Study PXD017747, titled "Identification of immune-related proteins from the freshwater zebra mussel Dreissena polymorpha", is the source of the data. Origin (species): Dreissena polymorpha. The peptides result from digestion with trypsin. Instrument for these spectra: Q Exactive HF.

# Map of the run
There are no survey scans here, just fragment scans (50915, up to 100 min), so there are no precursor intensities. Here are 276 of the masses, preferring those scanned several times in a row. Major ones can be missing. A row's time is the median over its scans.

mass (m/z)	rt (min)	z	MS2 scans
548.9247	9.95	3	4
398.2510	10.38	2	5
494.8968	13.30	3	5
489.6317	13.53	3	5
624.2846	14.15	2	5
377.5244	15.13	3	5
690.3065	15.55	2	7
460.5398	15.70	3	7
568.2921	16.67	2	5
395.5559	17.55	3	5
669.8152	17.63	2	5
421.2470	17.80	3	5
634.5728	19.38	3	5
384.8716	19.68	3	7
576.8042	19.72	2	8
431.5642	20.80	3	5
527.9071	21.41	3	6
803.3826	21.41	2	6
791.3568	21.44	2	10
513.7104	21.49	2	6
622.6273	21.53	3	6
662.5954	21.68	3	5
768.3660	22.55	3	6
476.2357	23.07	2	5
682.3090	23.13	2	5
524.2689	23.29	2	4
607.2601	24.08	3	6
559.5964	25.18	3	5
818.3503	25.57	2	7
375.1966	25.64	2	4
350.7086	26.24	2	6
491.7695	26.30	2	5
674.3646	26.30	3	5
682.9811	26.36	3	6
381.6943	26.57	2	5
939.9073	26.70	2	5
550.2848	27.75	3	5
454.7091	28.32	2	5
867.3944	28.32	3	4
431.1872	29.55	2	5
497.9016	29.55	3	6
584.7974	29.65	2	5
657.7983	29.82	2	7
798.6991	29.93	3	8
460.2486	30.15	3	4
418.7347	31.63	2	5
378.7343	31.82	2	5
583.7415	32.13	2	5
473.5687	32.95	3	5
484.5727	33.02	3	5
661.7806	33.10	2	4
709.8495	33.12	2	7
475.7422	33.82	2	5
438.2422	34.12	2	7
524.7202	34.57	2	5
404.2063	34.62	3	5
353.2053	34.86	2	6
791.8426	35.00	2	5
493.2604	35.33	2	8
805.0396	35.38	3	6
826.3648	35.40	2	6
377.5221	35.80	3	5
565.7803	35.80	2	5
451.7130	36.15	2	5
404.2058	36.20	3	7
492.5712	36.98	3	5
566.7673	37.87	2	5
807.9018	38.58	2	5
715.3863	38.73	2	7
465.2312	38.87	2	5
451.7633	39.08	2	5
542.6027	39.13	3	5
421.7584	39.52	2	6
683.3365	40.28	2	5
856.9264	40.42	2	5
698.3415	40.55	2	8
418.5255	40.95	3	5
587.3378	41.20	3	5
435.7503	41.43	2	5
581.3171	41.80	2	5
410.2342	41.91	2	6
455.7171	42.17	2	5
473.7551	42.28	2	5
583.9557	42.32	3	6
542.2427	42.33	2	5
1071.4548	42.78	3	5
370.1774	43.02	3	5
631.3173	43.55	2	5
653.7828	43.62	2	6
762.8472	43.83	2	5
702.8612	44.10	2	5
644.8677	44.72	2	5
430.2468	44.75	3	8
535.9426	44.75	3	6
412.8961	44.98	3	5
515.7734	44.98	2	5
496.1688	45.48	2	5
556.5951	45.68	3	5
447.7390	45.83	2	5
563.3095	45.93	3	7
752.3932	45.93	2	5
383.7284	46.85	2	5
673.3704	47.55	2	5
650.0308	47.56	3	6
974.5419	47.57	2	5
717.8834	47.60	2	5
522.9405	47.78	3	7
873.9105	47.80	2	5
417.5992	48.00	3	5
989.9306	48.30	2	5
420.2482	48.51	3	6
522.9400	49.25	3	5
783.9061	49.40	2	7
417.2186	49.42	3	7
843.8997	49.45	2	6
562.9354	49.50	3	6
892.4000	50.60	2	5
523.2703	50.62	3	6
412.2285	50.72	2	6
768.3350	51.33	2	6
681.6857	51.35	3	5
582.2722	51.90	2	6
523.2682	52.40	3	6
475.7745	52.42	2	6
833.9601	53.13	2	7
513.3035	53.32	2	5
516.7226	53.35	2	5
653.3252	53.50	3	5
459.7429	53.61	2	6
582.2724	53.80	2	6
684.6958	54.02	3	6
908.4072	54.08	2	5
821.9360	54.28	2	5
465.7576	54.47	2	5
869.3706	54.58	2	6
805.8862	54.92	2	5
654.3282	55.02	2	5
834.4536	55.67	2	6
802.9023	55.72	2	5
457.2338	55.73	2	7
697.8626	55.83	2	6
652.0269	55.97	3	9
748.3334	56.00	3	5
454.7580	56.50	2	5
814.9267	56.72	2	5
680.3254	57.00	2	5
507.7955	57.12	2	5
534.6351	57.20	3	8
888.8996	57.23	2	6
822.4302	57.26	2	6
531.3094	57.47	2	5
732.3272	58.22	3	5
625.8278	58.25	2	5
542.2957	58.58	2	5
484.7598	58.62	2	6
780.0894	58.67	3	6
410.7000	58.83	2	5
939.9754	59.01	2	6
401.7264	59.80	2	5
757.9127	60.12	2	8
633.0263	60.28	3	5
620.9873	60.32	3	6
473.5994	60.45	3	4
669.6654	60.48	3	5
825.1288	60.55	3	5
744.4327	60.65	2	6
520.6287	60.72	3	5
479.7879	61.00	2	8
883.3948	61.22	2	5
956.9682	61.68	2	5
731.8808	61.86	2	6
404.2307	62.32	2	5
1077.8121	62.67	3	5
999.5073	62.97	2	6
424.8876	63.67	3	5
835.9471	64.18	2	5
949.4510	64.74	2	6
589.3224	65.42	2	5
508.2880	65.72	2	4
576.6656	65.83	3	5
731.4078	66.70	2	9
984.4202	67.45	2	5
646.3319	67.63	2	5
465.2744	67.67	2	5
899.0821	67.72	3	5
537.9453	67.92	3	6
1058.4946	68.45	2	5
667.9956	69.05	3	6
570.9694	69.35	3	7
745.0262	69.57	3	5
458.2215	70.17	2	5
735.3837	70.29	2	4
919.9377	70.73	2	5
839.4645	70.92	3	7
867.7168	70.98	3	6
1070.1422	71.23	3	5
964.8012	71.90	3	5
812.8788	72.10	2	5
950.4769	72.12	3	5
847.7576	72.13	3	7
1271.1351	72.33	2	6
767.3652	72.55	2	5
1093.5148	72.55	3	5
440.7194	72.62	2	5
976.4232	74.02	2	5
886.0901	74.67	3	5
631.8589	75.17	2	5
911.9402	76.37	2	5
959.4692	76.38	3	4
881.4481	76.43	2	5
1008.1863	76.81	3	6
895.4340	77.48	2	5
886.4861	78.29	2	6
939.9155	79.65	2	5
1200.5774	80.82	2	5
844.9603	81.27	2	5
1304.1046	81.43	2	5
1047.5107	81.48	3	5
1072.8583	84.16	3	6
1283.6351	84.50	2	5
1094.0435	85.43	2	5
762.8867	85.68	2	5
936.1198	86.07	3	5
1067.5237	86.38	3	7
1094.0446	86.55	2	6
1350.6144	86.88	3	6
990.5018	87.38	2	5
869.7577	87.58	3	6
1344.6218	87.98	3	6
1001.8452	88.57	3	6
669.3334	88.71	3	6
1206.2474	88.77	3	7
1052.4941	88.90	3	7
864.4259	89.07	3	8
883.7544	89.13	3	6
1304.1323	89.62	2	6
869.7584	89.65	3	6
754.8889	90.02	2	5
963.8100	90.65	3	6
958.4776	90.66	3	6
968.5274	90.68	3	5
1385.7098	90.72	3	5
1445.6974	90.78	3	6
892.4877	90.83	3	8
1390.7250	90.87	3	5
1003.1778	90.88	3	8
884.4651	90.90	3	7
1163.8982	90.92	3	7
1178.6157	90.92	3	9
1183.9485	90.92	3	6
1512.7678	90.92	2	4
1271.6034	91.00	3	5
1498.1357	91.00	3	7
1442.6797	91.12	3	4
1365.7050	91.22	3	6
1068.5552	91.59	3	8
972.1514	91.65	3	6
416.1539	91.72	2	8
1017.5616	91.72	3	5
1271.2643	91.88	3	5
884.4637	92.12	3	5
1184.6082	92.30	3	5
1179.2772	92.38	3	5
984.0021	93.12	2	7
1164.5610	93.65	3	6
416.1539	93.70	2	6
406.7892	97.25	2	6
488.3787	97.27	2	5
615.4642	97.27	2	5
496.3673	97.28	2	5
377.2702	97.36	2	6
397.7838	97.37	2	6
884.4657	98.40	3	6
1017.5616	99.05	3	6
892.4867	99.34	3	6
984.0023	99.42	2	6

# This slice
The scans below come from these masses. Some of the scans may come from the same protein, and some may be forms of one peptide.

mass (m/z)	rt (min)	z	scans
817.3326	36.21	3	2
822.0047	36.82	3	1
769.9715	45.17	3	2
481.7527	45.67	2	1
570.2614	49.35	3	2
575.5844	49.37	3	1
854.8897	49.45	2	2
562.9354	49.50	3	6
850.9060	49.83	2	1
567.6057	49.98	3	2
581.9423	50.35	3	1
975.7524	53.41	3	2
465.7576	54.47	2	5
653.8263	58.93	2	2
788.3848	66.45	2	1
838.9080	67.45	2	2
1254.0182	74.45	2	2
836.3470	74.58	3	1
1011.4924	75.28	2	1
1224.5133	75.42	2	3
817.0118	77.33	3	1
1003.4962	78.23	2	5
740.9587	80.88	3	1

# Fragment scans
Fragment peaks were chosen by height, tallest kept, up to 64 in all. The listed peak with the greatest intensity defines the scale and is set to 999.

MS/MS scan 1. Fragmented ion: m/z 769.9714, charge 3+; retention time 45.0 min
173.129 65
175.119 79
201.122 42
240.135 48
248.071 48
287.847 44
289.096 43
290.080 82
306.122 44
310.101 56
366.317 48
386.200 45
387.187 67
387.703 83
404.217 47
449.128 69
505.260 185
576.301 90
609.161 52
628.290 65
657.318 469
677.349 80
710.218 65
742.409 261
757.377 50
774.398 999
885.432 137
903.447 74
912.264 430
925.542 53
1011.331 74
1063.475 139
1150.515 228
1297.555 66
Assignment: C[+71.0371]GGC[+57.0215]C[+57.0215]TSDVFSC[+57.0215]EPTATQEK - medium
From: Platelet-derived growth factor (PDGF) family profile domain-containing protein (DPMN_116218, A0A9D4QTC7), if the peptide is right
Fragment assignments:
y3	404.217
y4	505.260
y5	576.301
y6	677.349
y7	774.398
y7(2+)	387.703
y8	903.447
y9	1063.475
y10	1150.515
y11	1297.555
b3	289.096
b4	449.128
b5	609.161
b6	710.218
b8	912.264
b9	1011.331
y3-H2O	386.200
y3-NH3	387.187
y7-NH3	757.377
y8-H2O	885.432
internal SC[+57.0215]	248.071
internal C[+57.0215]E	290.080

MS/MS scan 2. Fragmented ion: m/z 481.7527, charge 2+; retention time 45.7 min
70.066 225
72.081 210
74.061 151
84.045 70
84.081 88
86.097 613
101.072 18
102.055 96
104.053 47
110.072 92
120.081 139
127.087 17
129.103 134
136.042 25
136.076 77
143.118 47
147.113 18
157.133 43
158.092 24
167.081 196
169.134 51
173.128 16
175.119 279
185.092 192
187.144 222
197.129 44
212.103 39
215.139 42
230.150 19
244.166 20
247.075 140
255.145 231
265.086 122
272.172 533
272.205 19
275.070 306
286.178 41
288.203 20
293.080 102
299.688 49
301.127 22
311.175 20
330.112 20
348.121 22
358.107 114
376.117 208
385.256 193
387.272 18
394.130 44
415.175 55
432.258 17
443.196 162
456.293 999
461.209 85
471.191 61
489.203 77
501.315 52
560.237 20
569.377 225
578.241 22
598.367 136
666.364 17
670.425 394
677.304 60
Assignment: EM[+31.9898]TIAIPR - fairly high
From: Platelet-derived growth factor (PDGF) family profile domain-containing protein (DPMN_116218, A0A9D4QTC7)
Fragment assignments:
y1	175.119
y2	272.172
y3	385.256
y4	456.293
y5	569.377
y6	670.425
b2	293.080
b3	394.130
y1-NH3	158.092
y2-NH3	255.145
b2-H2O	275.070
b3-H2O	376.117
b4-H2O	489.203
b5-H2O	560.237
a1	102.055
a2	265.086
internal TI-CO	187.144
internal TI-H2O	197.129
internal TI	215.139
internal TIA	286.178
immonium P	70.066
immonium T	74.061
immonium E-H2O	84.045
immonium L/I	86.097
immonium M	104.053

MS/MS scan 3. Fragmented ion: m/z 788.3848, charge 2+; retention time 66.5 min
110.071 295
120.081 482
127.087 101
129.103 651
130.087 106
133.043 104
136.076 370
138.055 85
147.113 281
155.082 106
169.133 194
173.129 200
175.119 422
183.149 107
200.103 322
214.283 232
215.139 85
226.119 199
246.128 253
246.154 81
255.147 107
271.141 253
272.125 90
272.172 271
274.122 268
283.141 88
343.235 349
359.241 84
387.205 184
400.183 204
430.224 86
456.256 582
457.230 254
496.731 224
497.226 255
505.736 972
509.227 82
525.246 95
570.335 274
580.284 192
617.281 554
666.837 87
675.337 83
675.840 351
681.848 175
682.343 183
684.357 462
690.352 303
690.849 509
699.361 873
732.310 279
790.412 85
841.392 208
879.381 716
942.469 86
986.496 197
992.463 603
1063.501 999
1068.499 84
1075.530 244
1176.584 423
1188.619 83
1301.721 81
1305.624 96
Assignment: GAAAEIALFDAC[+57.0215]NPR - high
From: Platelet-derived growth factor (PDGF) family profile domain-containing protein (DPMN_116218, A0A9D4QTC7)
Fragment assignments:
y1	175.119
y2	272.172
y5	617.281
y6	732.310
y7	879.381
y8	992.463
y8(2+)	496.731
y9	1063.501
y10	1176.584
y11	1305.624
b3	200.103
b4	271.141
b5	400.183
y2-NH3	255.147
y10-NH3(2+)	580.284
internal AAE	272.125
immonium F	120.081
immonium C(cam)	133.043

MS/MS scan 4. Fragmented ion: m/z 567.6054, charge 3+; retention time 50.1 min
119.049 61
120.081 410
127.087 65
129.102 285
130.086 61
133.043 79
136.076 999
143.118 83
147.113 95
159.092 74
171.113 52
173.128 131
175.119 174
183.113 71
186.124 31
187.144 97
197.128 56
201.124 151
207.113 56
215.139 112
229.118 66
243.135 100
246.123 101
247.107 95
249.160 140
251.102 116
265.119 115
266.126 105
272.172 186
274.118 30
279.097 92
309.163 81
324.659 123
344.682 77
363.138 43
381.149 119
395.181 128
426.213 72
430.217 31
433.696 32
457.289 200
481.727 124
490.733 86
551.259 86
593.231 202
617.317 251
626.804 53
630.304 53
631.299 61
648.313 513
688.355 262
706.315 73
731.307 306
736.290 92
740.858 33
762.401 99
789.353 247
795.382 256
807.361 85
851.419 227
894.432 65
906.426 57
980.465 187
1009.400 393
Assignment: HQDPDITVFPTC[+71.0371]TR - medium
From: Platelet-derived growth factor (PDGF) family profile domain-containing protein (DPMN_116218, A0A9D4QTC7), if the peptide is right
Fragment assignments:
y1	175.119
y4	551.259
y5	648.313
y5(2+)	324.659
y6	795.382
b2	266.126
b3	381.149
b5	593.231
b6	706.315
b7	807.361
b8	906.426
y5-H2O	630.304
b3-H2O	363.138
b7-H2O	789.353
b7-H2O(2+)	395.181
immonium F	120.081

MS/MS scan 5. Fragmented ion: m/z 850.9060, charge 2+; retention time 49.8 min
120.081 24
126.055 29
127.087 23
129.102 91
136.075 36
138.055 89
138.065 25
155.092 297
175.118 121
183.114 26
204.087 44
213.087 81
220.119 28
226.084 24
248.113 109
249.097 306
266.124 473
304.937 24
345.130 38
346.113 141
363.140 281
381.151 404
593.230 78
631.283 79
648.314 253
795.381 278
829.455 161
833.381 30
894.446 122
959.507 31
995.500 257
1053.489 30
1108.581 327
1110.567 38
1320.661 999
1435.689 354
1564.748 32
Assignment: HQDPDITVFPTC[+71.0371]TR - medium
From: Platelet-derived growth factor (PDGF) family profile domain-containing protein (DPMN_116218, A0A9D4QTC7), if the peptide is right
Fragment assignments:
y1	175.118
y5	648.314
y6	795.381
y7	894.446
y8	995.500
y9	1108.581
y11	1320.661
y12	1435.689
b2	266.124
b3	381.151
b5	593.230
b9	1053.489
y5-NH3	631.283
b2-H2O	248.113
b2-NH3	249.097
b3-H2O	363.140
internal DP	213.087
immonium F	120.081

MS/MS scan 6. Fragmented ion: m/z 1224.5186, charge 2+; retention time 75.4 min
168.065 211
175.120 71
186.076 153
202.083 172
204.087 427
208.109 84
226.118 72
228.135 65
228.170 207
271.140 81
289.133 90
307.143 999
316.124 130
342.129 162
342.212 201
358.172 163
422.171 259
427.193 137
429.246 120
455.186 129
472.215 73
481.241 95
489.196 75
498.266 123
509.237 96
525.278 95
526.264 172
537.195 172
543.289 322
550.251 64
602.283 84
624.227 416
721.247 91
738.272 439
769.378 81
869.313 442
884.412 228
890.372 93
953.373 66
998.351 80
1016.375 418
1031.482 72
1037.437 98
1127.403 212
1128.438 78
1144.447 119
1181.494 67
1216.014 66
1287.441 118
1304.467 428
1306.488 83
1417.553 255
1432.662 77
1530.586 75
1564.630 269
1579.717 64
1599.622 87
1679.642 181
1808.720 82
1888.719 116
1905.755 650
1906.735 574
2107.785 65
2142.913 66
Assignment: VKNSNPEDFLC[+57.0215]QFMNSDDC[+57.0215]K - high
From: Platelet-derived growth factor (PDGF) family profile domain-containing protein (DPMN_116218, A0A9D4QTC7)
Fragment assignments:
y2	307.143
y3	422.171
y4	537.195
y5	624.227
y6	738.272
y7	869.313
y8	1016.375
y9	1144.447
y10	1304.467
y11	1417.553
y12	1564.630
y13	1679.642
y14	1808.720
y15	1905.755
y15(2+)	953.373
b2	228.170
b3	342.212
b4	429.246
b5	543.289
b7	769.378
b8	884.412
b9	1031.482
b12	1432.662
b13	1579.717
y2-H2O	289.133
y6-NH3	721.247
y9-NH3	1127.403
y10-NH3	1287.441
y15-NH3	1888.719
b5-H2O	525.278
b5-NH3	526.264
prec-NH3(2+)	1216.014
internal NS	202.083
internal NSN	316.124
internal PED	342.129
internal PEDF	489.196
internal PEDFL	602.283

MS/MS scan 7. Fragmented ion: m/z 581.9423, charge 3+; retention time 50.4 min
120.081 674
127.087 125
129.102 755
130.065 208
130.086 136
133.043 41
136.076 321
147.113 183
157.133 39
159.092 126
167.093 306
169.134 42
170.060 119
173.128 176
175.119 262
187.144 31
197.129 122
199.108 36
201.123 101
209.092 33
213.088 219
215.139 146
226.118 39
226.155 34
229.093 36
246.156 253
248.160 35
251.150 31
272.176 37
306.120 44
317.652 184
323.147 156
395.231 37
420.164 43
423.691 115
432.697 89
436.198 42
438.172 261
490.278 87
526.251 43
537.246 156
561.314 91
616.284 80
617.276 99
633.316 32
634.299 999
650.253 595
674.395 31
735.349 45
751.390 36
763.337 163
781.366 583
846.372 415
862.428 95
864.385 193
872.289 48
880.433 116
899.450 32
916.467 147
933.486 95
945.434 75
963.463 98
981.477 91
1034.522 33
Assignment: H[+57.0215]QDPDITVFPTC[+57.0215]TR - medium
From: Platelet-derived growth factor (PDGF) family profile domain-containing protein (DPMN_116218, A0A9D4QTC7), if the peptide is right
Fragment assignments:
y1	175.119
y3	436.198
y4	537.246
y5	634.299
y5(2+)	317.652
y6	781.366
y7	880.433
y8	981.477
b2	323.147
b3	438.172
b5	650.253
b6	763.337
b7	864.385
b7(2+)	432.697
b8	963.463
y5-H2O	616.284
y5-NH3	617.276
y7-H2O	862.428
b2-NH3	306.120
b3-H2O	420.164
b7-H2O	846.372
b7-H2O(2+)	423.691
a1	167.093
internal TV-CO	173.128
internal IT-CO	187.144
internal IT-H2O	197.129
internal PT	199.108
internal TV	201.123
internal DP	213.088
internal IT	215.139
immonium F	120.081
immonium C(cam)	133.043

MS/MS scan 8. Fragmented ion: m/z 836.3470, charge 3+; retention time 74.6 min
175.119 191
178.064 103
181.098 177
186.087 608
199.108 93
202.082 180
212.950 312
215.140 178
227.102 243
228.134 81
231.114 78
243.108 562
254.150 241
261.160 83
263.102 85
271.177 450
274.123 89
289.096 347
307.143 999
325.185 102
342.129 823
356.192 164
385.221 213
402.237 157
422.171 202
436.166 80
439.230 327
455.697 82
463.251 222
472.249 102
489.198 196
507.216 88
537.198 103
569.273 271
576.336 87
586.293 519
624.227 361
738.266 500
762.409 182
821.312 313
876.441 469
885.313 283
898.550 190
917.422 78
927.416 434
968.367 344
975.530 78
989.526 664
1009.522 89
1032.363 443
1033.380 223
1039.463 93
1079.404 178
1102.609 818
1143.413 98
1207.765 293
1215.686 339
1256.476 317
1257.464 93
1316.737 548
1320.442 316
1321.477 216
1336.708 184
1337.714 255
Relative to scan 6, the neutral mass is about 59.00 Da heavier. The peaks in common include that scan's y2, y3, y4, y5 and y6.
Assignment: VK[+43.0058]NSNPEDFLC[+57.0215]QFM[+15.9949]NSDDC[+57.0215]K - medium; or [+43.0058]-VKNSNPEDFLC[+57.0215]QFM[+15.9949]NSDDC[+57.0215]K - very low
From: Platelet-derived growth factor (PDGF) family profile domain-containing protein (DPMN_116218, A0A9D4QTC7)
Fragment assignments (best match):
y2	307.143
y3	422.171
y4	537.198
y5	624.227
y6	738.266
y7	885.313
y8	1032.363
y10	1320.442
b2	271.177
b3	385.221
b4	472.249
b5	586.293
b8	927.416
y7-CH4SO	821.312
y9-NH3	1143.413
b2-NH3	254.150
b5-NH3	569.273
b8-NH3(2+)	455.697
internal PED	342.129
internal C[+57.0215]QF	436.166
internal PEDF	489.198

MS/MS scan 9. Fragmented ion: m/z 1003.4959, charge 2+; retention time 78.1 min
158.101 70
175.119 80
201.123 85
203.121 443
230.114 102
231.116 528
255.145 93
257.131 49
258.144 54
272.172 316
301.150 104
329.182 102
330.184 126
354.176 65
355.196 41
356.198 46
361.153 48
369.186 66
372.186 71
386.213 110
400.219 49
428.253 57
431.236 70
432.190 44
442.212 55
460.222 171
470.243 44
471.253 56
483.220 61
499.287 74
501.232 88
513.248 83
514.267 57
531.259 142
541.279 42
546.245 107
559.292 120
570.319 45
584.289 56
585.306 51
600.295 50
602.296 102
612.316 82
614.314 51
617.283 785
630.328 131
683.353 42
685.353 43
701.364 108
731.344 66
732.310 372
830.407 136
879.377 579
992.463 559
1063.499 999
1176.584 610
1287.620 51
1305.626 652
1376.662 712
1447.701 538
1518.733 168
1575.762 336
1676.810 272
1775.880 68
Relative to scan 3, the neutral mass is about 430.22 Da heavier. Shared peaks include that scan's y2, y5, y6, y7, y8, y9, y10 and y11. Moved by the same mass: that scan's b3 to 630.328 (b7 here), b4 to 701.364 (b8 here), b5 to 830.407 (b9 here).
Assignment: MVVTGAAAEIALFDAC[+57.0215]NPR - high
From: Platelet-derived growth factor (PDGF) family profile domain-containing protein (DPMN_116218, A0A9D4QTC7)
Fragment assignments:
y1	175.119
y2	272.172
y3	386.213
y4	546.245
y5	617.283
y6	732.310
y7	879.377
y8	992.463
y9	1063.499
y10	1176.584
y11	1305.626
y12	1376.662
y13	1447.701
y14	1518.733
y15	1575.762
y16	1676.810
y17	1775.880
b2	231.116
b3	330.184
b4	431.236
b6	559.292
b7	630.328
b8	701.364
b9	830.407
y2-NH3	255.145
y3-NH3	369.186
y11-H2O	1287.620
b5-H2O	470.243
b6-H2O	541.279
b7-H2O	612.316
b8-H2O	683.353
a2	203.121
internal VT	201.123
internal TGA	230.114
internal VTG	258.144
internal TGAA	301.150
internal VTGA	329.182

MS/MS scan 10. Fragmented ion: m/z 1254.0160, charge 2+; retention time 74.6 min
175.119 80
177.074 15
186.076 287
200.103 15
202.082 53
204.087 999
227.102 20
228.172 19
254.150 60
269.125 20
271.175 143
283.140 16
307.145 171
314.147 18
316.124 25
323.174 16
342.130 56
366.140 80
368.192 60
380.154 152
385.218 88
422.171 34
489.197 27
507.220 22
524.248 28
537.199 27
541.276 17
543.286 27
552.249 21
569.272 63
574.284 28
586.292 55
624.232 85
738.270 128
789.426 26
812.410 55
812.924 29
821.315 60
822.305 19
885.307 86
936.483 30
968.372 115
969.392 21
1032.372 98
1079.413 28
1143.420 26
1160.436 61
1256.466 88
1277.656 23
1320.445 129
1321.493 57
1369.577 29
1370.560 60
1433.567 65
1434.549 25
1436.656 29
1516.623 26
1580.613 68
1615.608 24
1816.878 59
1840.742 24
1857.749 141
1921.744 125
Against scan 6, the neutral mass is about 58.99 Da heavier. Shared peaks include that scan's y2, y3, y4, y5 and y6.
Assignment: VK[+43.0058]NSNPEDFLC[+57.0215]QFM[+15.9949]NSDDC[+57.0215]K - fairly high
From: Platelet-derived growth factor (PDGF) family profile domain-containing protein (DPMN_116218, A0A9D4QTC7)
Fragment assignments:
y2	307.145
y3	422.171
y4	537.199
y5	624.232
y6	738.270
y7	885.307
y8	1032.372
y9	1160.436
y10	1320.445
y11	1433.567
y12	1580.613
y15	1921.744
b2	271.175
b3	385.218
b5	586.292
y8-CH4SO	968.372
y9-NH3	1143.420
y10-CH4SO	1256.466
y12-CH4SO	1516.623
y15-CH4SO	1857.749
b2-NH3	254.150
b3-NH3	368.192
b5-NH3	569.272
internal NSN	316.124
internal PED	342.130
internal PEDF	489.197

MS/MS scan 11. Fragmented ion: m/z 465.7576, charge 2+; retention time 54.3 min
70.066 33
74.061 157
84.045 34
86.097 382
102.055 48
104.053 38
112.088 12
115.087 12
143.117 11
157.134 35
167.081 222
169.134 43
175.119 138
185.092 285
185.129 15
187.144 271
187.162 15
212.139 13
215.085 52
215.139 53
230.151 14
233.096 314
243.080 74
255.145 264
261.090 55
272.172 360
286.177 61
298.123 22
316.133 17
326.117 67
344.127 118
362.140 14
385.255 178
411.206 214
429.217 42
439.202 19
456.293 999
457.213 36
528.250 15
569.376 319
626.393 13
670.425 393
Against scan 2, this peptide measures about 31.99 Da lighter. Recurring here: scan 2's y1, y2, y3, y4, y5 and y6. Shifted by that mass: scan 2's b2 to 261.090, b3 to 362.140.
Assignment: EMTIAIPR - high
From: Platelet-derived growth factor (PDGF) family profile domain-containing protein (DPMN_116218, A0A9D4QTC7)
Fragment assignments:
y1	175.119
y2	272.172
y3	385.255
y4	456.293
y5	569.376
y6	670.425
b2	261.090
b3	362.140
y2-NH3	255.145
b2-H2O	243.080
b3-H2O	344.127
b4-H2O	457.213
b5-H2O	528.250
a1	102.055
a2	233.096
internal IA-CO	157.134
internal IA	185.129
internal TI-CO	187.144
internal TI	215.139
internal TIA	286.177
immonium P	70.066
immonium T	74.061
immonium E-H2O	84.045
immonium L/I	86.097
immonium M	104.053
immonium R-NH3	112.088

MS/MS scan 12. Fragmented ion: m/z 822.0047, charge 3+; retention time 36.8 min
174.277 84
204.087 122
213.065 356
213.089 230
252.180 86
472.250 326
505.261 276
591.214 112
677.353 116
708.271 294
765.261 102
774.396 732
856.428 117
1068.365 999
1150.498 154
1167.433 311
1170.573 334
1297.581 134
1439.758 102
Assignment: RC[+57.0215]GGC[+57.0215]C[+71.0371]TSDVFSC[+57.0215]EPTATQEK - low
From: Platelet-derived growth factor (PDGF) family profile domain-containing protein (DPMN_116218, A0A9D4QTC7), if the peptide is right
Fragment assignments:
y4	505.261
y6	677.353
y7	774.396
y10	1150.498
y11	1297.581
b5	591.214
b6	765.261
b9	1068.365
b10	1167.433

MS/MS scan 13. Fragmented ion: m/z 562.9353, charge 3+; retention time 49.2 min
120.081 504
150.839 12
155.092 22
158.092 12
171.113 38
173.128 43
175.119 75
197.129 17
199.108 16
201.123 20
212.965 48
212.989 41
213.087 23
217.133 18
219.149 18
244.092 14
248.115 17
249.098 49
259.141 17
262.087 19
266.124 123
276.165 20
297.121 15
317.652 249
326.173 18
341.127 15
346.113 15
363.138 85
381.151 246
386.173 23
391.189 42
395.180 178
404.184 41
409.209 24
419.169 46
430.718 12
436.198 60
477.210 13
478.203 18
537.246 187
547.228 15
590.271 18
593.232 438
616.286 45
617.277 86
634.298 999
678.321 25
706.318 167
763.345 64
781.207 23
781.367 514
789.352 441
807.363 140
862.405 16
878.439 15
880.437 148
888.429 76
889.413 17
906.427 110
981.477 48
Assignment: HQDPDITVFPTC[+57.0215]TR - high
From: Platelet-derived growth factor (PDGF) family profile domain-containing protein (DPMN_116218, A0A9D4QTC7)
Fragment assignments:
y1	175.119
y2	276.165
y3	436.198
y4	537.246
y5	634.298
y5(2+)	317.652
y6	781.367
y6(2+)	391.189
y7	880.437
y8	981.477
b2	266.124
b3	381.151
b4	478.203
b5	593.232
b5(2+)	297.121
b6	706.318
b7	807.363
b7(2+)	404.184
b8	906.427
y1-NH3	158.092
y2-NH3	259.141
y3-NH3	419.169
y5-H2O	616.286
y5-NH3	617.277
y6-H2O	763.345
b2-H2O	248.115
b2-NH3	249.098
b3-H2O	363.138
b7-H2O	789.352
b7-H2O(2+)	395.180
b8-H2O	888.429
b8-NH3	889.413
a6	678.321
a8	878.439
internal PT-CO	171.113
internal TV-CO	173.128
internal PT	199.108
internal TV	201.123
internal DP	213.087
internal QD	244.092
internal TC[+57.0215]	262.087
internal PDI	326.173
immonium F	120.081

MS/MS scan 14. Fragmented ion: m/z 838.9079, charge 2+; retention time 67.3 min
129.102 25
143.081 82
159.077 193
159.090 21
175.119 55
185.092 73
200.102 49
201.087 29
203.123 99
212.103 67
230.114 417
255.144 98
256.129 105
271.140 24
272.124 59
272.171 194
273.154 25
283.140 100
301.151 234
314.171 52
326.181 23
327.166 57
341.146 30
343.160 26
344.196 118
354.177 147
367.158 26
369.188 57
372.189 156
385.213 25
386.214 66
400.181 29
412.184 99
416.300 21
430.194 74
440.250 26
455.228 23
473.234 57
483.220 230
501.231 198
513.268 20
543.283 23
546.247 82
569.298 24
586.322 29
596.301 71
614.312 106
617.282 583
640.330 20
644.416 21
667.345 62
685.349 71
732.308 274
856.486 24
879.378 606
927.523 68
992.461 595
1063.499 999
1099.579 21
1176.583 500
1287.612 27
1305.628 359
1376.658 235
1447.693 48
Against scan 3, the neutral mass is about 101.05 Da heavier. Shared peaks include scan 3's y2, y5, y6, y7, y8, y9, y10 and y11. Shifted by that mass: that scan's b3 to 301.151 (b4 here), b4 to 372.189 (b5 here), b5 to 501.231 (b6 here).
Assignment: TGAAAEIALFDAC[+57.0215]NPR - high
From: Platelet-derived growth factor (PDGF) family profile domain-containing protein (DPMN_116218, A0A9D4QTC7)
Fragment assignments:
y1	175.119
y2	272.171
y3	386.214
y4	546.247
y5	617.282
y6	732.308
y7	879.378
y8	992.461
y9	1063.499
y10	1176.583
y11	1305.628
y12	1376.658
y13	1447.693
b2	159.077
b3	230.114
b4	301.151
b5	372.189
b6	501.231
b7	614.312
b8	685.349
y2-NH3	255.144
y3-NH3	369.188
y11-H2O	1287.612
b3-H2O	212.103
b4-H2O	283.140
b5-H2O	354.177
b6-H2O	483.220
b7-H2O	596.301
b8-H2O	667.345
a4	273.154
a5	344.196
a6	473.234
a7	586.322
internal AA	143.081
internal GAA	200.102
internal AE	201.087
internal GAAA	271.140
internal AAE	272.124
internal AEI	314.171
internal AAAE	343.160

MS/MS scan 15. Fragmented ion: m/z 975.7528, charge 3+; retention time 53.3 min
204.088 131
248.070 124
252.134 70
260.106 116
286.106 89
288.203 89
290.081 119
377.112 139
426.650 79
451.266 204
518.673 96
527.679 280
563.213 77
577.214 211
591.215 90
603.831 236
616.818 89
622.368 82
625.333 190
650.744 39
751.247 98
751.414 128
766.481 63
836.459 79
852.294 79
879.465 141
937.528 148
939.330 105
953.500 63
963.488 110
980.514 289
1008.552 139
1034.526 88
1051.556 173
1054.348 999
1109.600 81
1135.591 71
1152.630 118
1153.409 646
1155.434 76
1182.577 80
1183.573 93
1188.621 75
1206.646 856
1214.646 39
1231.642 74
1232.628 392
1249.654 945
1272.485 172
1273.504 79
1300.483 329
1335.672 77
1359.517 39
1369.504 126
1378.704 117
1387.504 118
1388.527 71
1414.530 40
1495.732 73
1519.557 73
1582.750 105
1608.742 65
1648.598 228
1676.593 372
Assignment: RC[+57.0215]GGC[+57.0215]C[+57.0215]TSDVFSC[+57.0215]EPTATQEK[+43.0058]YLR - fairly high
From: Platelet-derived growth factor (PDGF) family profile domain-containing protein (DPMN_116218, A0A9D4QTC7)
Fragment assignments:
y2	288.203
y3	451.266
y4	622.368
y5	751.414
y6	879.465
y7	980.514
y8	1051.556
y10	1249.654
y10(2+)	625.333
y11	1378.704
b5	591.215
b6	751.247
b7	852.294
b7(2+)	426.650
b8	939.330
b9	1054.348
b9(2+)	527.679
b10	1153.409
b10(2+)	577.214
b11	1300.483
b11(2+)	650.744
b12	1387.504
b14	1676.593
y7-NH3	963.488
y8-NH3	1034.526
y9-NH3	1135.591
y10-H2O	1231.642
y10-NH3	1232.628
y10-NH3(2+)	616.818
y13-NH3	1608.742
b9-H2O(2+)	518.673
b12-H2O	1369.504
a11	1272.485
a12	1359.517
a14	1648.598
internal SC[+57.0215]	248.070
internal C[+57.0215]E	290.081
internal SC[+57.0215]E	377.112

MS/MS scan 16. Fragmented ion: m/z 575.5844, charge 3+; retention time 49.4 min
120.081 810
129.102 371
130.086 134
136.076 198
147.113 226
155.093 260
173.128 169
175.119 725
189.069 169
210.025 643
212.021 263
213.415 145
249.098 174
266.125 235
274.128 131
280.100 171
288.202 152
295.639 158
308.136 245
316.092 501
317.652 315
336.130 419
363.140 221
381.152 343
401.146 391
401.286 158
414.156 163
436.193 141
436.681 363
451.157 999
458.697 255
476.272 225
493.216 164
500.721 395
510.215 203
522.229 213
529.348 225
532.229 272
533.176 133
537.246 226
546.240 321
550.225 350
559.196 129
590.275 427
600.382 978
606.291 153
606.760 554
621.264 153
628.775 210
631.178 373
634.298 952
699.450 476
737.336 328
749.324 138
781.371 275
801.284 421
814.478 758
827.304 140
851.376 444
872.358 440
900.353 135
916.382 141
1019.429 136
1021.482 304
Compared with scan 13, this peptide measures about 37.95 Da heavier. The peaks in common include that scan's b2, y1, y3, y4, y5, y5(2+) and y6. Shifted by that mass, divided by the ion's charge: that scan's b5 to 631.178, b5(2+) to 316.092.
Assignment: HQDPDITVFPTC[+57.0215]TR and a calcium ion in place of two protons (+37.947 Da), position not fixed by the fragments - fairly high
From: Platelet-derived growth factor (PDGF) family profile domain-containing protein (DPMN_116218, A0A9D4QTC7)
Fragment assignments:
y1	175.119
y3	436.193
y4	537.246
y5	634.298
y5(2+)	317.652
y6	781.371
b2	266.125
b5	631.178
b5(2+)	316.092
b2-NH3	249.098
b7-H2O	827.304
b7-H2O(2+)	414.156
immonium F	120.081

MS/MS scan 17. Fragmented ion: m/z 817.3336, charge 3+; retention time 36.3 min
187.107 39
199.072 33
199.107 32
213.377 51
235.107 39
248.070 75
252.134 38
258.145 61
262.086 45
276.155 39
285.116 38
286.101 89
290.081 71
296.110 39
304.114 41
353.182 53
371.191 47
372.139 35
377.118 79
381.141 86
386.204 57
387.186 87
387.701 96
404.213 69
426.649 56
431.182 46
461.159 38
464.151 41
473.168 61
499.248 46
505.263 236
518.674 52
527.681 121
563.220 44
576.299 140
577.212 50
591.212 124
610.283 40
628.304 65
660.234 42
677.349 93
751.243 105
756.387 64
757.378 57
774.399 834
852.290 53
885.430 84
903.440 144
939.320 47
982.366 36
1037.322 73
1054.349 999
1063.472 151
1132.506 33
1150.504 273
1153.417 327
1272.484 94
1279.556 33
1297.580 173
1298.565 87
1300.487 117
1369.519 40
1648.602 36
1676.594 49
Against scan 15, the neutral mass is about 475.26 Da lighter. Recurring here: that scan's b7(2+), b8, b9, b9(2+), b10, b10(2+), b11 and b14. Moved by the same mass: scan 15's y5 to 276.155 (y2 here), y6 to 404.213 (y3 here), y7 to 505.263 (y4 here), y8 to 576.299 (y5 here), y10 to 774.399 (y7 here).
Assignment: RC[+57.0215]GGC[+57.0215]C[+57.0215]TSDVFSC[+57.0215]EPTATQEK - high
From: Platelet-derived growth factor (PDGF) family profile domain-containing protein (DPMN_116218, A0A9D4QTC7)
Fragment assignments:
y2	276.155
y3	404.213
y4	505.263
y5	576.299
y6	677.349
y7	774.399
y7(2+)	387.701
y8	903.440
y9	1063.472
y10	1150.504
y11	1297.580
b4	431.182
b5	591.212
b5(2+)	296.110
b6	751.243
b7	852.290
b7(2+)	426.649
b8	939.320
b9	1054.349
b9(2+)	527.681
b10	1153.417
b10(2+)	577.212
b11	1300.487
b14	1676.594
y2-H2O	258.145
y3-H2O	386.204
y3-NH3	387.186
y7-H2O	756.387
y7-NH3	757.378
y8-H2O	885.430
y11-H2O	1279.556
b8-H2O(2+)	461.159
b9-NH3	1037.322
b9-H2O(2+)	518.674
b12-H2O	1369.519
a5	563.220
a11	1272.484
a14	1648.602
internal PT	199.107
internal FS	235.107
internal SC[+57.0215]	248.070
internal C[+57.0215]T	262.086
internal TSD-H2O	286.101
internal C[+57.0215]E	290.081
internal TSD	304.114
internal PTAT	371.191
internal PTATQ	499.248

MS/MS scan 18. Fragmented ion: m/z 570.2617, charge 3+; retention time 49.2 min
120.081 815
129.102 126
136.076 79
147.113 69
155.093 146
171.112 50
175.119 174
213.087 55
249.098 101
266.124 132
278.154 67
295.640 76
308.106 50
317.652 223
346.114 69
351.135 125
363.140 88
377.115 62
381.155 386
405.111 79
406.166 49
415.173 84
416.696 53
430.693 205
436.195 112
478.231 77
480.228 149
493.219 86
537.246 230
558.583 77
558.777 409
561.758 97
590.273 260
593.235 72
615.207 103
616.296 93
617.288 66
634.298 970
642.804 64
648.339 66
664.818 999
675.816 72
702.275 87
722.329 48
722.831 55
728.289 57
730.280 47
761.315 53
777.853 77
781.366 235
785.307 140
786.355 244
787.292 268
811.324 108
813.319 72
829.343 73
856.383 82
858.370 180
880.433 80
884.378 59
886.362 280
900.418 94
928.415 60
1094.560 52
Relative to scan 13, the neutral mass is about 21.98 Da heavier. Recurring here: that scan's b3, y1, y3, y4, y5, y5(2+), y6 and y7. Shifted by that mass, divided by the ion's charge: that scan's b5 to 615.207, b5(2+) to 308.106, b6 to 728.289, b7 to 829.343, b7(2+) to 415.173.
Assignment: HQDPDITVFPTC[+57.0215]TR, carrying a sodium ion in place of a proton (+21.982 Da) at an undetermined site - fairly high
From: Platelet-derived growth factor (PDGF) family profile domain-containing protein (DPMN_116218, A0A9D4QTC7)
Fragment assignments:
y1	175.119
y3	436.195
y4	537.246
y5	634.298
y5(2+)	317.652
y6	781.366
y7	880.433
y9	1094.560
y10(2+)	616.296
y11(2+)	664.818
y12(2+)	722.329
y13(2+)	786.355
b2	266.124
b3	381.155
b5	615.207
b5(2+)	308.106
b6	728.289
b7	829.343
b7(2+)	415.173
b8	928.415
y13-NH3(2+)	777.853
b2-NH3	249.098
b3-H2O	363.140
b7-H2O	811.324
b7-H2O(2+)	406.166
a8	900.418
internal DP	213.087
immonium F	120.081
y12(2+) 13C	722.831

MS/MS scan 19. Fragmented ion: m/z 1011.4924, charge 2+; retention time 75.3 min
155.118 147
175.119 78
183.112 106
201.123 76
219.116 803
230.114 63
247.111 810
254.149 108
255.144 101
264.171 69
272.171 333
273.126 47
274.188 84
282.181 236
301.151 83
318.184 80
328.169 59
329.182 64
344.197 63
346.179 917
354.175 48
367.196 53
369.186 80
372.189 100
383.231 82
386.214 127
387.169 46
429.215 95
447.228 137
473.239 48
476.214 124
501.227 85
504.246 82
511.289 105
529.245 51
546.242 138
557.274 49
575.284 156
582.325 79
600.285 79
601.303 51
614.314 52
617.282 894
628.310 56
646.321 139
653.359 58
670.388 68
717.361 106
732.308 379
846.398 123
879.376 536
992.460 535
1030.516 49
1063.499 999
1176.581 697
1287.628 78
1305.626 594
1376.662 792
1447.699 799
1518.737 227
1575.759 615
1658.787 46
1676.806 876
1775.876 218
Against scan 9, this peptide measures about 15.99 Da heavier. Recurring here: scan 9's y10, y11, y12, y13, y14, y15, y16 and y17. Shifted by that mass: scan 9's b2 to 247.111, b3 to 346.179, b4 to 447.228, b6 to 575.284, b7 to 646.321.
Assignment: M[+15.9949]VVTGAAAEIALFDAC[+57.0215]NPR - high
From: Platelet-derived growth factor (PDGF) family profile domain-containing protein (DPMN_116218, A0A9D4QTC7)
Fragment assignments:
y1	175.119
y2	272.171
y3	386.214
y4	546.242
y5	617.282
y6	732.308
y7	879.376
y8	992.460
y9	1063.499
y10	1176.581
y11	1305.626
y12	1376.662
y13	1447.699
y14	1518.737
y15	1575.759
y16	1676.806
y17	1775.876
b2	247.111
b3	346.179
b4	447.228
b5	504.246
b6	575.284
b7	646.321
b8	717.361
b9	846.398
b11	1030.516
y2-NH3	255.144
y3-NH3	369.186
y16-H2O	1658.787
b2-CH4SO	183.112
b3-CH4SO	282.181
b3-H2O	328.169
b4-CH4SO	383.231
b4-H2O	429.215
b6-CH4SO	511.289
b6-H2O	557.274
b7-CH4SO	582.325
b7-H2O	628.310
b8-CH4SO	653.359
a2	219.116
a3	318.184
internal VT	201.123
internal TGA	230.114
internal TGAA	301.151
internal VTGA	329.182

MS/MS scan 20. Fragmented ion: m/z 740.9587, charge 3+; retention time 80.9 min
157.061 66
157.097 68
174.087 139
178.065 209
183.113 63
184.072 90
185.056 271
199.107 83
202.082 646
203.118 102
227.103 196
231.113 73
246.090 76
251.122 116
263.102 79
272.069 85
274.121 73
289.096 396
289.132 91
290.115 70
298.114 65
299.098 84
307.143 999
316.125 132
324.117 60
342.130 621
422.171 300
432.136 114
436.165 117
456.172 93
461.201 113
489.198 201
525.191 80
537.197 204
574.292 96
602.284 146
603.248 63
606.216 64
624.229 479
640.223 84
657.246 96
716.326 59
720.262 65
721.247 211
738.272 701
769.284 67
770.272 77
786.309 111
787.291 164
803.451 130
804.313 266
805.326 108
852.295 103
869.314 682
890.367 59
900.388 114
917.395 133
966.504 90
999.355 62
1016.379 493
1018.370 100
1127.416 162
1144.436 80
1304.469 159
Relative to scan 6, this peptide measures about 227.17 Da lighter. Shared peaks include that scan's y3, y4, y5, y6, y7, y8, y9 and y10. Shifted by that mass: scan 6's b4 to 202.082 (b2 here), b5 to 316.125 (b3 here), b8 to 657.246 (b6 here), b9 to 804.313 (b7 here).
Assignment: NSNPEDFLC[+57.0215]QFMNSDDC[+57.0215]K - high
From: Platelet-derived growth factor (PDGF) family profile domain-containing protein (DPMN_116218, A0A9D4QTC7)
Fragment assignments:
y2	307.143
y3	422.171
y4	537.197
y5	624.229
y6	738.272
y7	869.314
y8	1016.379
y9	1144.436
y10	1304.469
b2	202.082
b3	316.125
b6	657.246
b7	804.313
b8	917.395
y2-H2O	289.132
y2-NH3	290.115
y5-H2O	606.216
y6-H2O	720.262
y6-NH3	721.247
y8-NH3	999.355
y9-NH3	1127.416
b2-H2O	184.072
b2-NH3	185.056
b3-H2O	298.114
b3-NH3	299.098
b5-NH3	525.191
b6-NH3	640.223
b7-H2O	786.309
b7-NH3	787.291
a2	174.087
internal PE-CO	199.107
internal PE	227.103
internal MN	246.090
internal DF	263.102
internal LC[+57.0215]	274.121
internal C[+57.0215]Q	289.096
internal PED-H2O	324.117
internal PED	342.130
internal NSDD	432.136
internal C[+57.0215]QF	436.165
internal NPED	456.172
internal PEDF	489.198
internal PEDFL	602.284

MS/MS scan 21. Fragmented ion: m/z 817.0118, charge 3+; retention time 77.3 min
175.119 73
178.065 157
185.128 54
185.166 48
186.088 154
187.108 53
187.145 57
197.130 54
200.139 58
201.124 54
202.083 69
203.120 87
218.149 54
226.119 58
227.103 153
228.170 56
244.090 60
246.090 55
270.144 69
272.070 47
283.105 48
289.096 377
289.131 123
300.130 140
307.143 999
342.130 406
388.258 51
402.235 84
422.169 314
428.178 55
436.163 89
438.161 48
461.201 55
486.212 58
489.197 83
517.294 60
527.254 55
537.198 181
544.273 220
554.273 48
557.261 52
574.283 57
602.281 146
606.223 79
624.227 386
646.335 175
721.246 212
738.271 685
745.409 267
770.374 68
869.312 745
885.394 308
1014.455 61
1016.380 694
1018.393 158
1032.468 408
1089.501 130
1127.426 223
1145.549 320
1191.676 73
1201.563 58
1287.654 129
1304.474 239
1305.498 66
Compared with scan 6, the neutral mass is about 0.99 Da heavier. The peaks in common include that scan's y2, y3, y4, y5, y6, y7, y8 and y10. Moved by the same mass: scan 6's b5 to 544.273, b7 to 770.374, b8 to 885.394, b9 to 1032.468.
Assignment: VKN[+0.9840]SNPEDFLC[+57.0215]QFMNSDDC[+57.0215]K - low; or VKNSN[+0.9840]PEDFLC[+57.0215]QFMNSDDC[+57.0215]K - low
From: Platelet-derived growth factor (PDGF) family profile domain-containing protein (DPMN_116218, A0A9D4QTC7)
Fragment assignments (best match):
y2	307.143
y3	422.169
y4	537.198
y5	624.227
y6	738.271
y7	869.312
y8	1016.380
y10	1304.474
b2	228.170
b5	544.273
b7	770.374
b8	885.394
b9	1032.468
b10	1145.549
y2-H2O	289.131
y5-H2O	606.223
y6-NH3	721.246
y9-NH3	1127.426
b9-H2O	1014.455
internal SN	202.083
internal PE	227.103
internal MN	246.090
internal C[+57.0215]Q	289.096
internal PED	342.130
internal SNPE	428.178
internal C[+57.0215]QF	436.163
internal PEDF	489.197
internal PEDFL	602.281

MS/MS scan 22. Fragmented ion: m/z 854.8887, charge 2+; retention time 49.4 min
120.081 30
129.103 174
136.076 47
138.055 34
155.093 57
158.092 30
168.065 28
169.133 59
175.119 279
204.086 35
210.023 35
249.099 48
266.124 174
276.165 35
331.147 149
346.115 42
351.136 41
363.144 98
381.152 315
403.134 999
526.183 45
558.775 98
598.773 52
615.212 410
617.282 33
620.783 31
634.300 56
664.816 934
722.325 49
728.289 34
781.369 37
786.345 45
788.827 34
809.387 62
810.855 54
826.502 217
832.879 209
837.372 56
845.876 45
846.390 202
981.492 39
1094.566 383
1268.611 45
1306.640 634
The same neutral mass as scan 18, in a different charge state and at about the same time. A modification may sit on another residue here, which would move the fragments between the two sites. Shared peaks include that scan's b5, b6, y1, y5, y6, y9, y12(2+) and y13(2+).
Assignment: HQDPDITVFPTC[+57.0215]TR plus a sodium ion in place of a proton (+21.982 Da), site not determined - fairly high
From: Platelet-derived growth factor (PDGF) family profile domain-containing protein (DPMN_116218, A0A9D4QTC7)
Fragment assignments:
y1	175.119
y2	276.165
y5	634.300
y6	781.369
y8	981.492
y9	1094.566
y11	1306.640
y12(2+)	722.325
y13(2+)	786.345
b2	266.124
b3	403.134
b5	615.212
b6	728.289
y1-NH3	158.092
y5-NH3	617.282
b2-NH3	249.099
prec-H2O(2+)	845.876
prec-NH3(2+)	846.390
immonium F	120.081

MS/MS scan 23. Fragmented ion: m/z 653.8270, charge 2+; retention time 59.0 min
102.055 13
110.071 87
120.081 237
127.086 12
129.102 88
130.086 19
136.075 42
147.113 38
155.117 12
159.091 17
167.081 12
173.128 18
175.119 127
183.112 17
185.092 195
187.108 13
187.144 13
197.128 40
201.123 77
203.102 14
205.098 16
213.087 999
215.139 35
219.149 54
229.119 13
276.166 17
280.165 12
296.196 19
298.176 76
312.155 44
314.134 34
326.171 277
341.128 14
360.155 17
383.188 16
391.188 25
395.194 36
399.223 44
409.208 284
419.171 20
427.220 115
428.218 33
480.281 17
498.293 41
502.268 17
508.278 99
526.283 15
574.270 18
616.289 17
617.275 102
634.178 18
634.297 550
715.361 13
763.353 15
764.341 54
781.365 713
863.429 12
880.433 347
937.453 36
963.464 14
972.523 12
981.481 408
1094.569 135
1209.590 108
Relative to scan 13, this peptide measures about 380.14 Da lighter. Shared peaks include that scan's y1, y2, y5, y6, y6(2+), y7 and y8. Moved by the same mass: scan 13's b5 to 213.087 (b2 here), b6 to 326.171 (b3 here), b7 to 427.220 (b4 here), b8 to 526.283 (b5 here).
Assignment: PDITVFPTC[+57.0215]TR - high
From: Platelet-derived growth factor (PDGF) family profile domain-containing protein (DPMN_116218, A0A9D4QTC7)
Fragment assignments:
y1	175.119
y2	276.166
y5	634.297
y6	781.365
y6(2+)	391.188
y7	880.433
y8	981.481
y9	1094.569
y10	1209.590
b2	213.087
b3	326.171
b4	427.220
b5	526.283
y3-NH3	419.171
y5-H2O	616.289
y5-NH3	617.275
y6-H2O	763.353
y6-NH3	764.341
y8-H2O	963.464
b4-H2O	409.208
b5-H2O	508.278
a2	185.092
a3	298.176
a4	399.223
a5	498.293
internal TV-CO	173.128
internal TV-H2O	183.112
internal IT-CO	187.144
internal IT-H2O	197.128
internal TV	201.123
internal IT	215.139
internal DI	229.119
immonium F	120.081

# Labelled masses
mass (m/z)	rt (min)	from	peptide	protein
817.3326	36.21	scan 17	RC[+57.0215]GGC[+57.0215]C[+57.0215]TSDVFSC[+57.0215]EPTATQEK	Platelet-derived growth factor (PDGF) family profile domain-containing protein (A0A9D4QTC7)
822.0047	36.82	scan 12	RC[+57.0215]GGC[+57.0215]C[+71.0371]TSDVFSC[+57.0215]EPTATQEK (only a guess)	Platelet-derived growth factor (PDGF) family profile domain-containing protein (A0A9D4QTC7), if the peptide is right
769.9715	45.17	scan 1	C[+71.0371]GGC[+57.0215]C[+57.0215]TSDVFSC[+57.0215]EPTATQEK (uncertain)	Platelet-derived growth factor (PDGF) family profile domain-containing protein (A0A9D4QTC7), if the peptide is right
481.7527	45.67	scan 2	EM[+31.9898]TIAIPR	Platelet-derived growth factor (PDGF) family profile domain-containing protein (A0A9D4QTC7)
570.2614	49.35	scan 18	HQDPDITVFPTC[+57.0215]TR and a sodium ion in place of a proton (+21.982 Da), position not fixed by the fragments	Platelet-derived growth factor (PDGF) family profile domain-containing protein (A0A9D4QTC7)
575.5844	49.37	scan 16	HQDPDITVFPTC[+57.0215]TR plus a calcium ion in place of two protons (+37.947 Da), site not determined	Platelet-derived growth factor (PDGF) family profile domain-containing protein (A0A9D4QTC7)
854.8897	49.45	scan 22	HQDPDITVFPTC[+57.0215]TR and a sodium ion in place of a proton (+21.982 Da), position not fixed by the fragments	Platelet-derived growth factor (PDGF) family profile domain-containing protein (A0A9D4QTC7)
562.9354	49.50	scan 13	HQDPDITVFPTC[+57.0215]TR	Platelet-derived growth factor (PDGF) family profile domain-containing protein (A0A9D4QTC7)
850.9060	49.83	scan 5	HQDPDITVFPTC[+71.0371]TR (uncertain)	Platelet-derived growth factor (PDGF) family profile domain-containing protein (A0A9D4QTC7), if the peptide is right
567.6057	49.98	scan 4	HQDPDITVFPTC[+71.0371]TR (uncertain)	Platelet-derived growth factor (PDGF) family profile domain-containing protein (A0A9D4QTC7), if the peptide is right
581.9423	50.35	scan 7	H[+57.0215]QDPDITVFPTC[+57.0215]TR (uncertain)	Platelet-derived growth factor (PDGF) family profile domain-containing protein (A0A9D4QTC7), if the peptide is right
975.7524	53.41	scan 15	RC[+57.0215]GGC[+57.0215]C[+57.0215]TSDVFSC[+57.0215]EPTATQEK[+43.0058]YLR	Platelet-derived growth factor (PDGF) family profile domain-containing protein (A0A9D4QTC7)
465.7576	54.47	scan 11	EMTIAIPR	Platelet-derived growth factor (PDGF) family profile domain-containing protein (A0A9D4QTC7)
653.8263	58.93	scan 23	PDITVFPTC[+57.0215]TR	Platelet-derived growth factor (PDGF) family profile domain-containing protein (A0A9D4QTC7)
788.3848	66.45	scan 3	GAAAEIALFDAC[+57.0215]NPR	Platelet-derived growth factor (PDGF) family profile domain-containing protein (A0A9D4QTC7)
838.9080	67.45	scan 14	TGAAAEIALFDAC[+57.0215]NPR	Platelet-derived growth factor (PDGF) family profile domain-containing protein (A0A9D4QTC7)
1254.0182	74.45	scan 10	VK[+43.0058]NSNPEDFLC[+57.0215]QFM[+15.9949]NSDDC[+57.0215]K	Platelet-derived growth factor (PDGF) family profile domain-containing protein (A0A9D4QTC7)
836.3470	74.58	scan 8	VK[+43.0058]NSNPEDFLC[+57.0215]QFM[+15.9949]NSDDC[+57.0215]K (site uncertain)	Platelet-derived growth factor (PDGF) family profile domain-containing protein (A0A9D4QTC7)
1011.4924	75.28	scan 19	M[+15.9949]VVTGAAAEIALFDAC[+57.0215]NPR	Platelet-derived growth factor (PDGF) family profile domain-containing protein (A0A9D4QTC7)
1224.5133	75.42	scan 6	VKNSNPEDFLC[+57.0215]QFMNSDDC[+57.0215]K	Platelet-derived growth factor (PDGF) family profile domain-containing protein (A0A9D4QTC7)
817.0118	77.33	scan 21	VKN[+0.9840]SNPEDFLC[+57.0215]QFMNSDDC[+57.0215]K (site uncertain)	Platelet-derived growth factor (PDGF) family profile domain-containing protein (A0A9D4QTC7)
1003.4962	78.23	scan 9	MVVTGAAAEIALFDAC[+57.0215]NPR	Platelet-derived growth factor (PDGF) family profile domain-containing protein (A0A9D4QTC7)
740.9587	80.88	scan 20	NSNPEDFLC[+57.0215]QFMNSDDC[+57.0215]K	Platelet-derived growth factor (PDGF) family profile domain-containing protein (A0A9D4QTC7)

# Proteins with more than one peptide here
- Scans 2, 3, 6, 8, 9, 10, 11, 13, 14, 15, 16, 17, 18, 19, 20, 21, 22 and 23: 10 peptides of Platelet-derived growth factor (PDGF) family profile domain-containing protein (DPMN_116218, A0A9D4QTC7). These scans cover residues 31-50, 66-106 and 109-132 of its 363 residues. Scans 1, 4, 5, 7 and 12 may belong here too.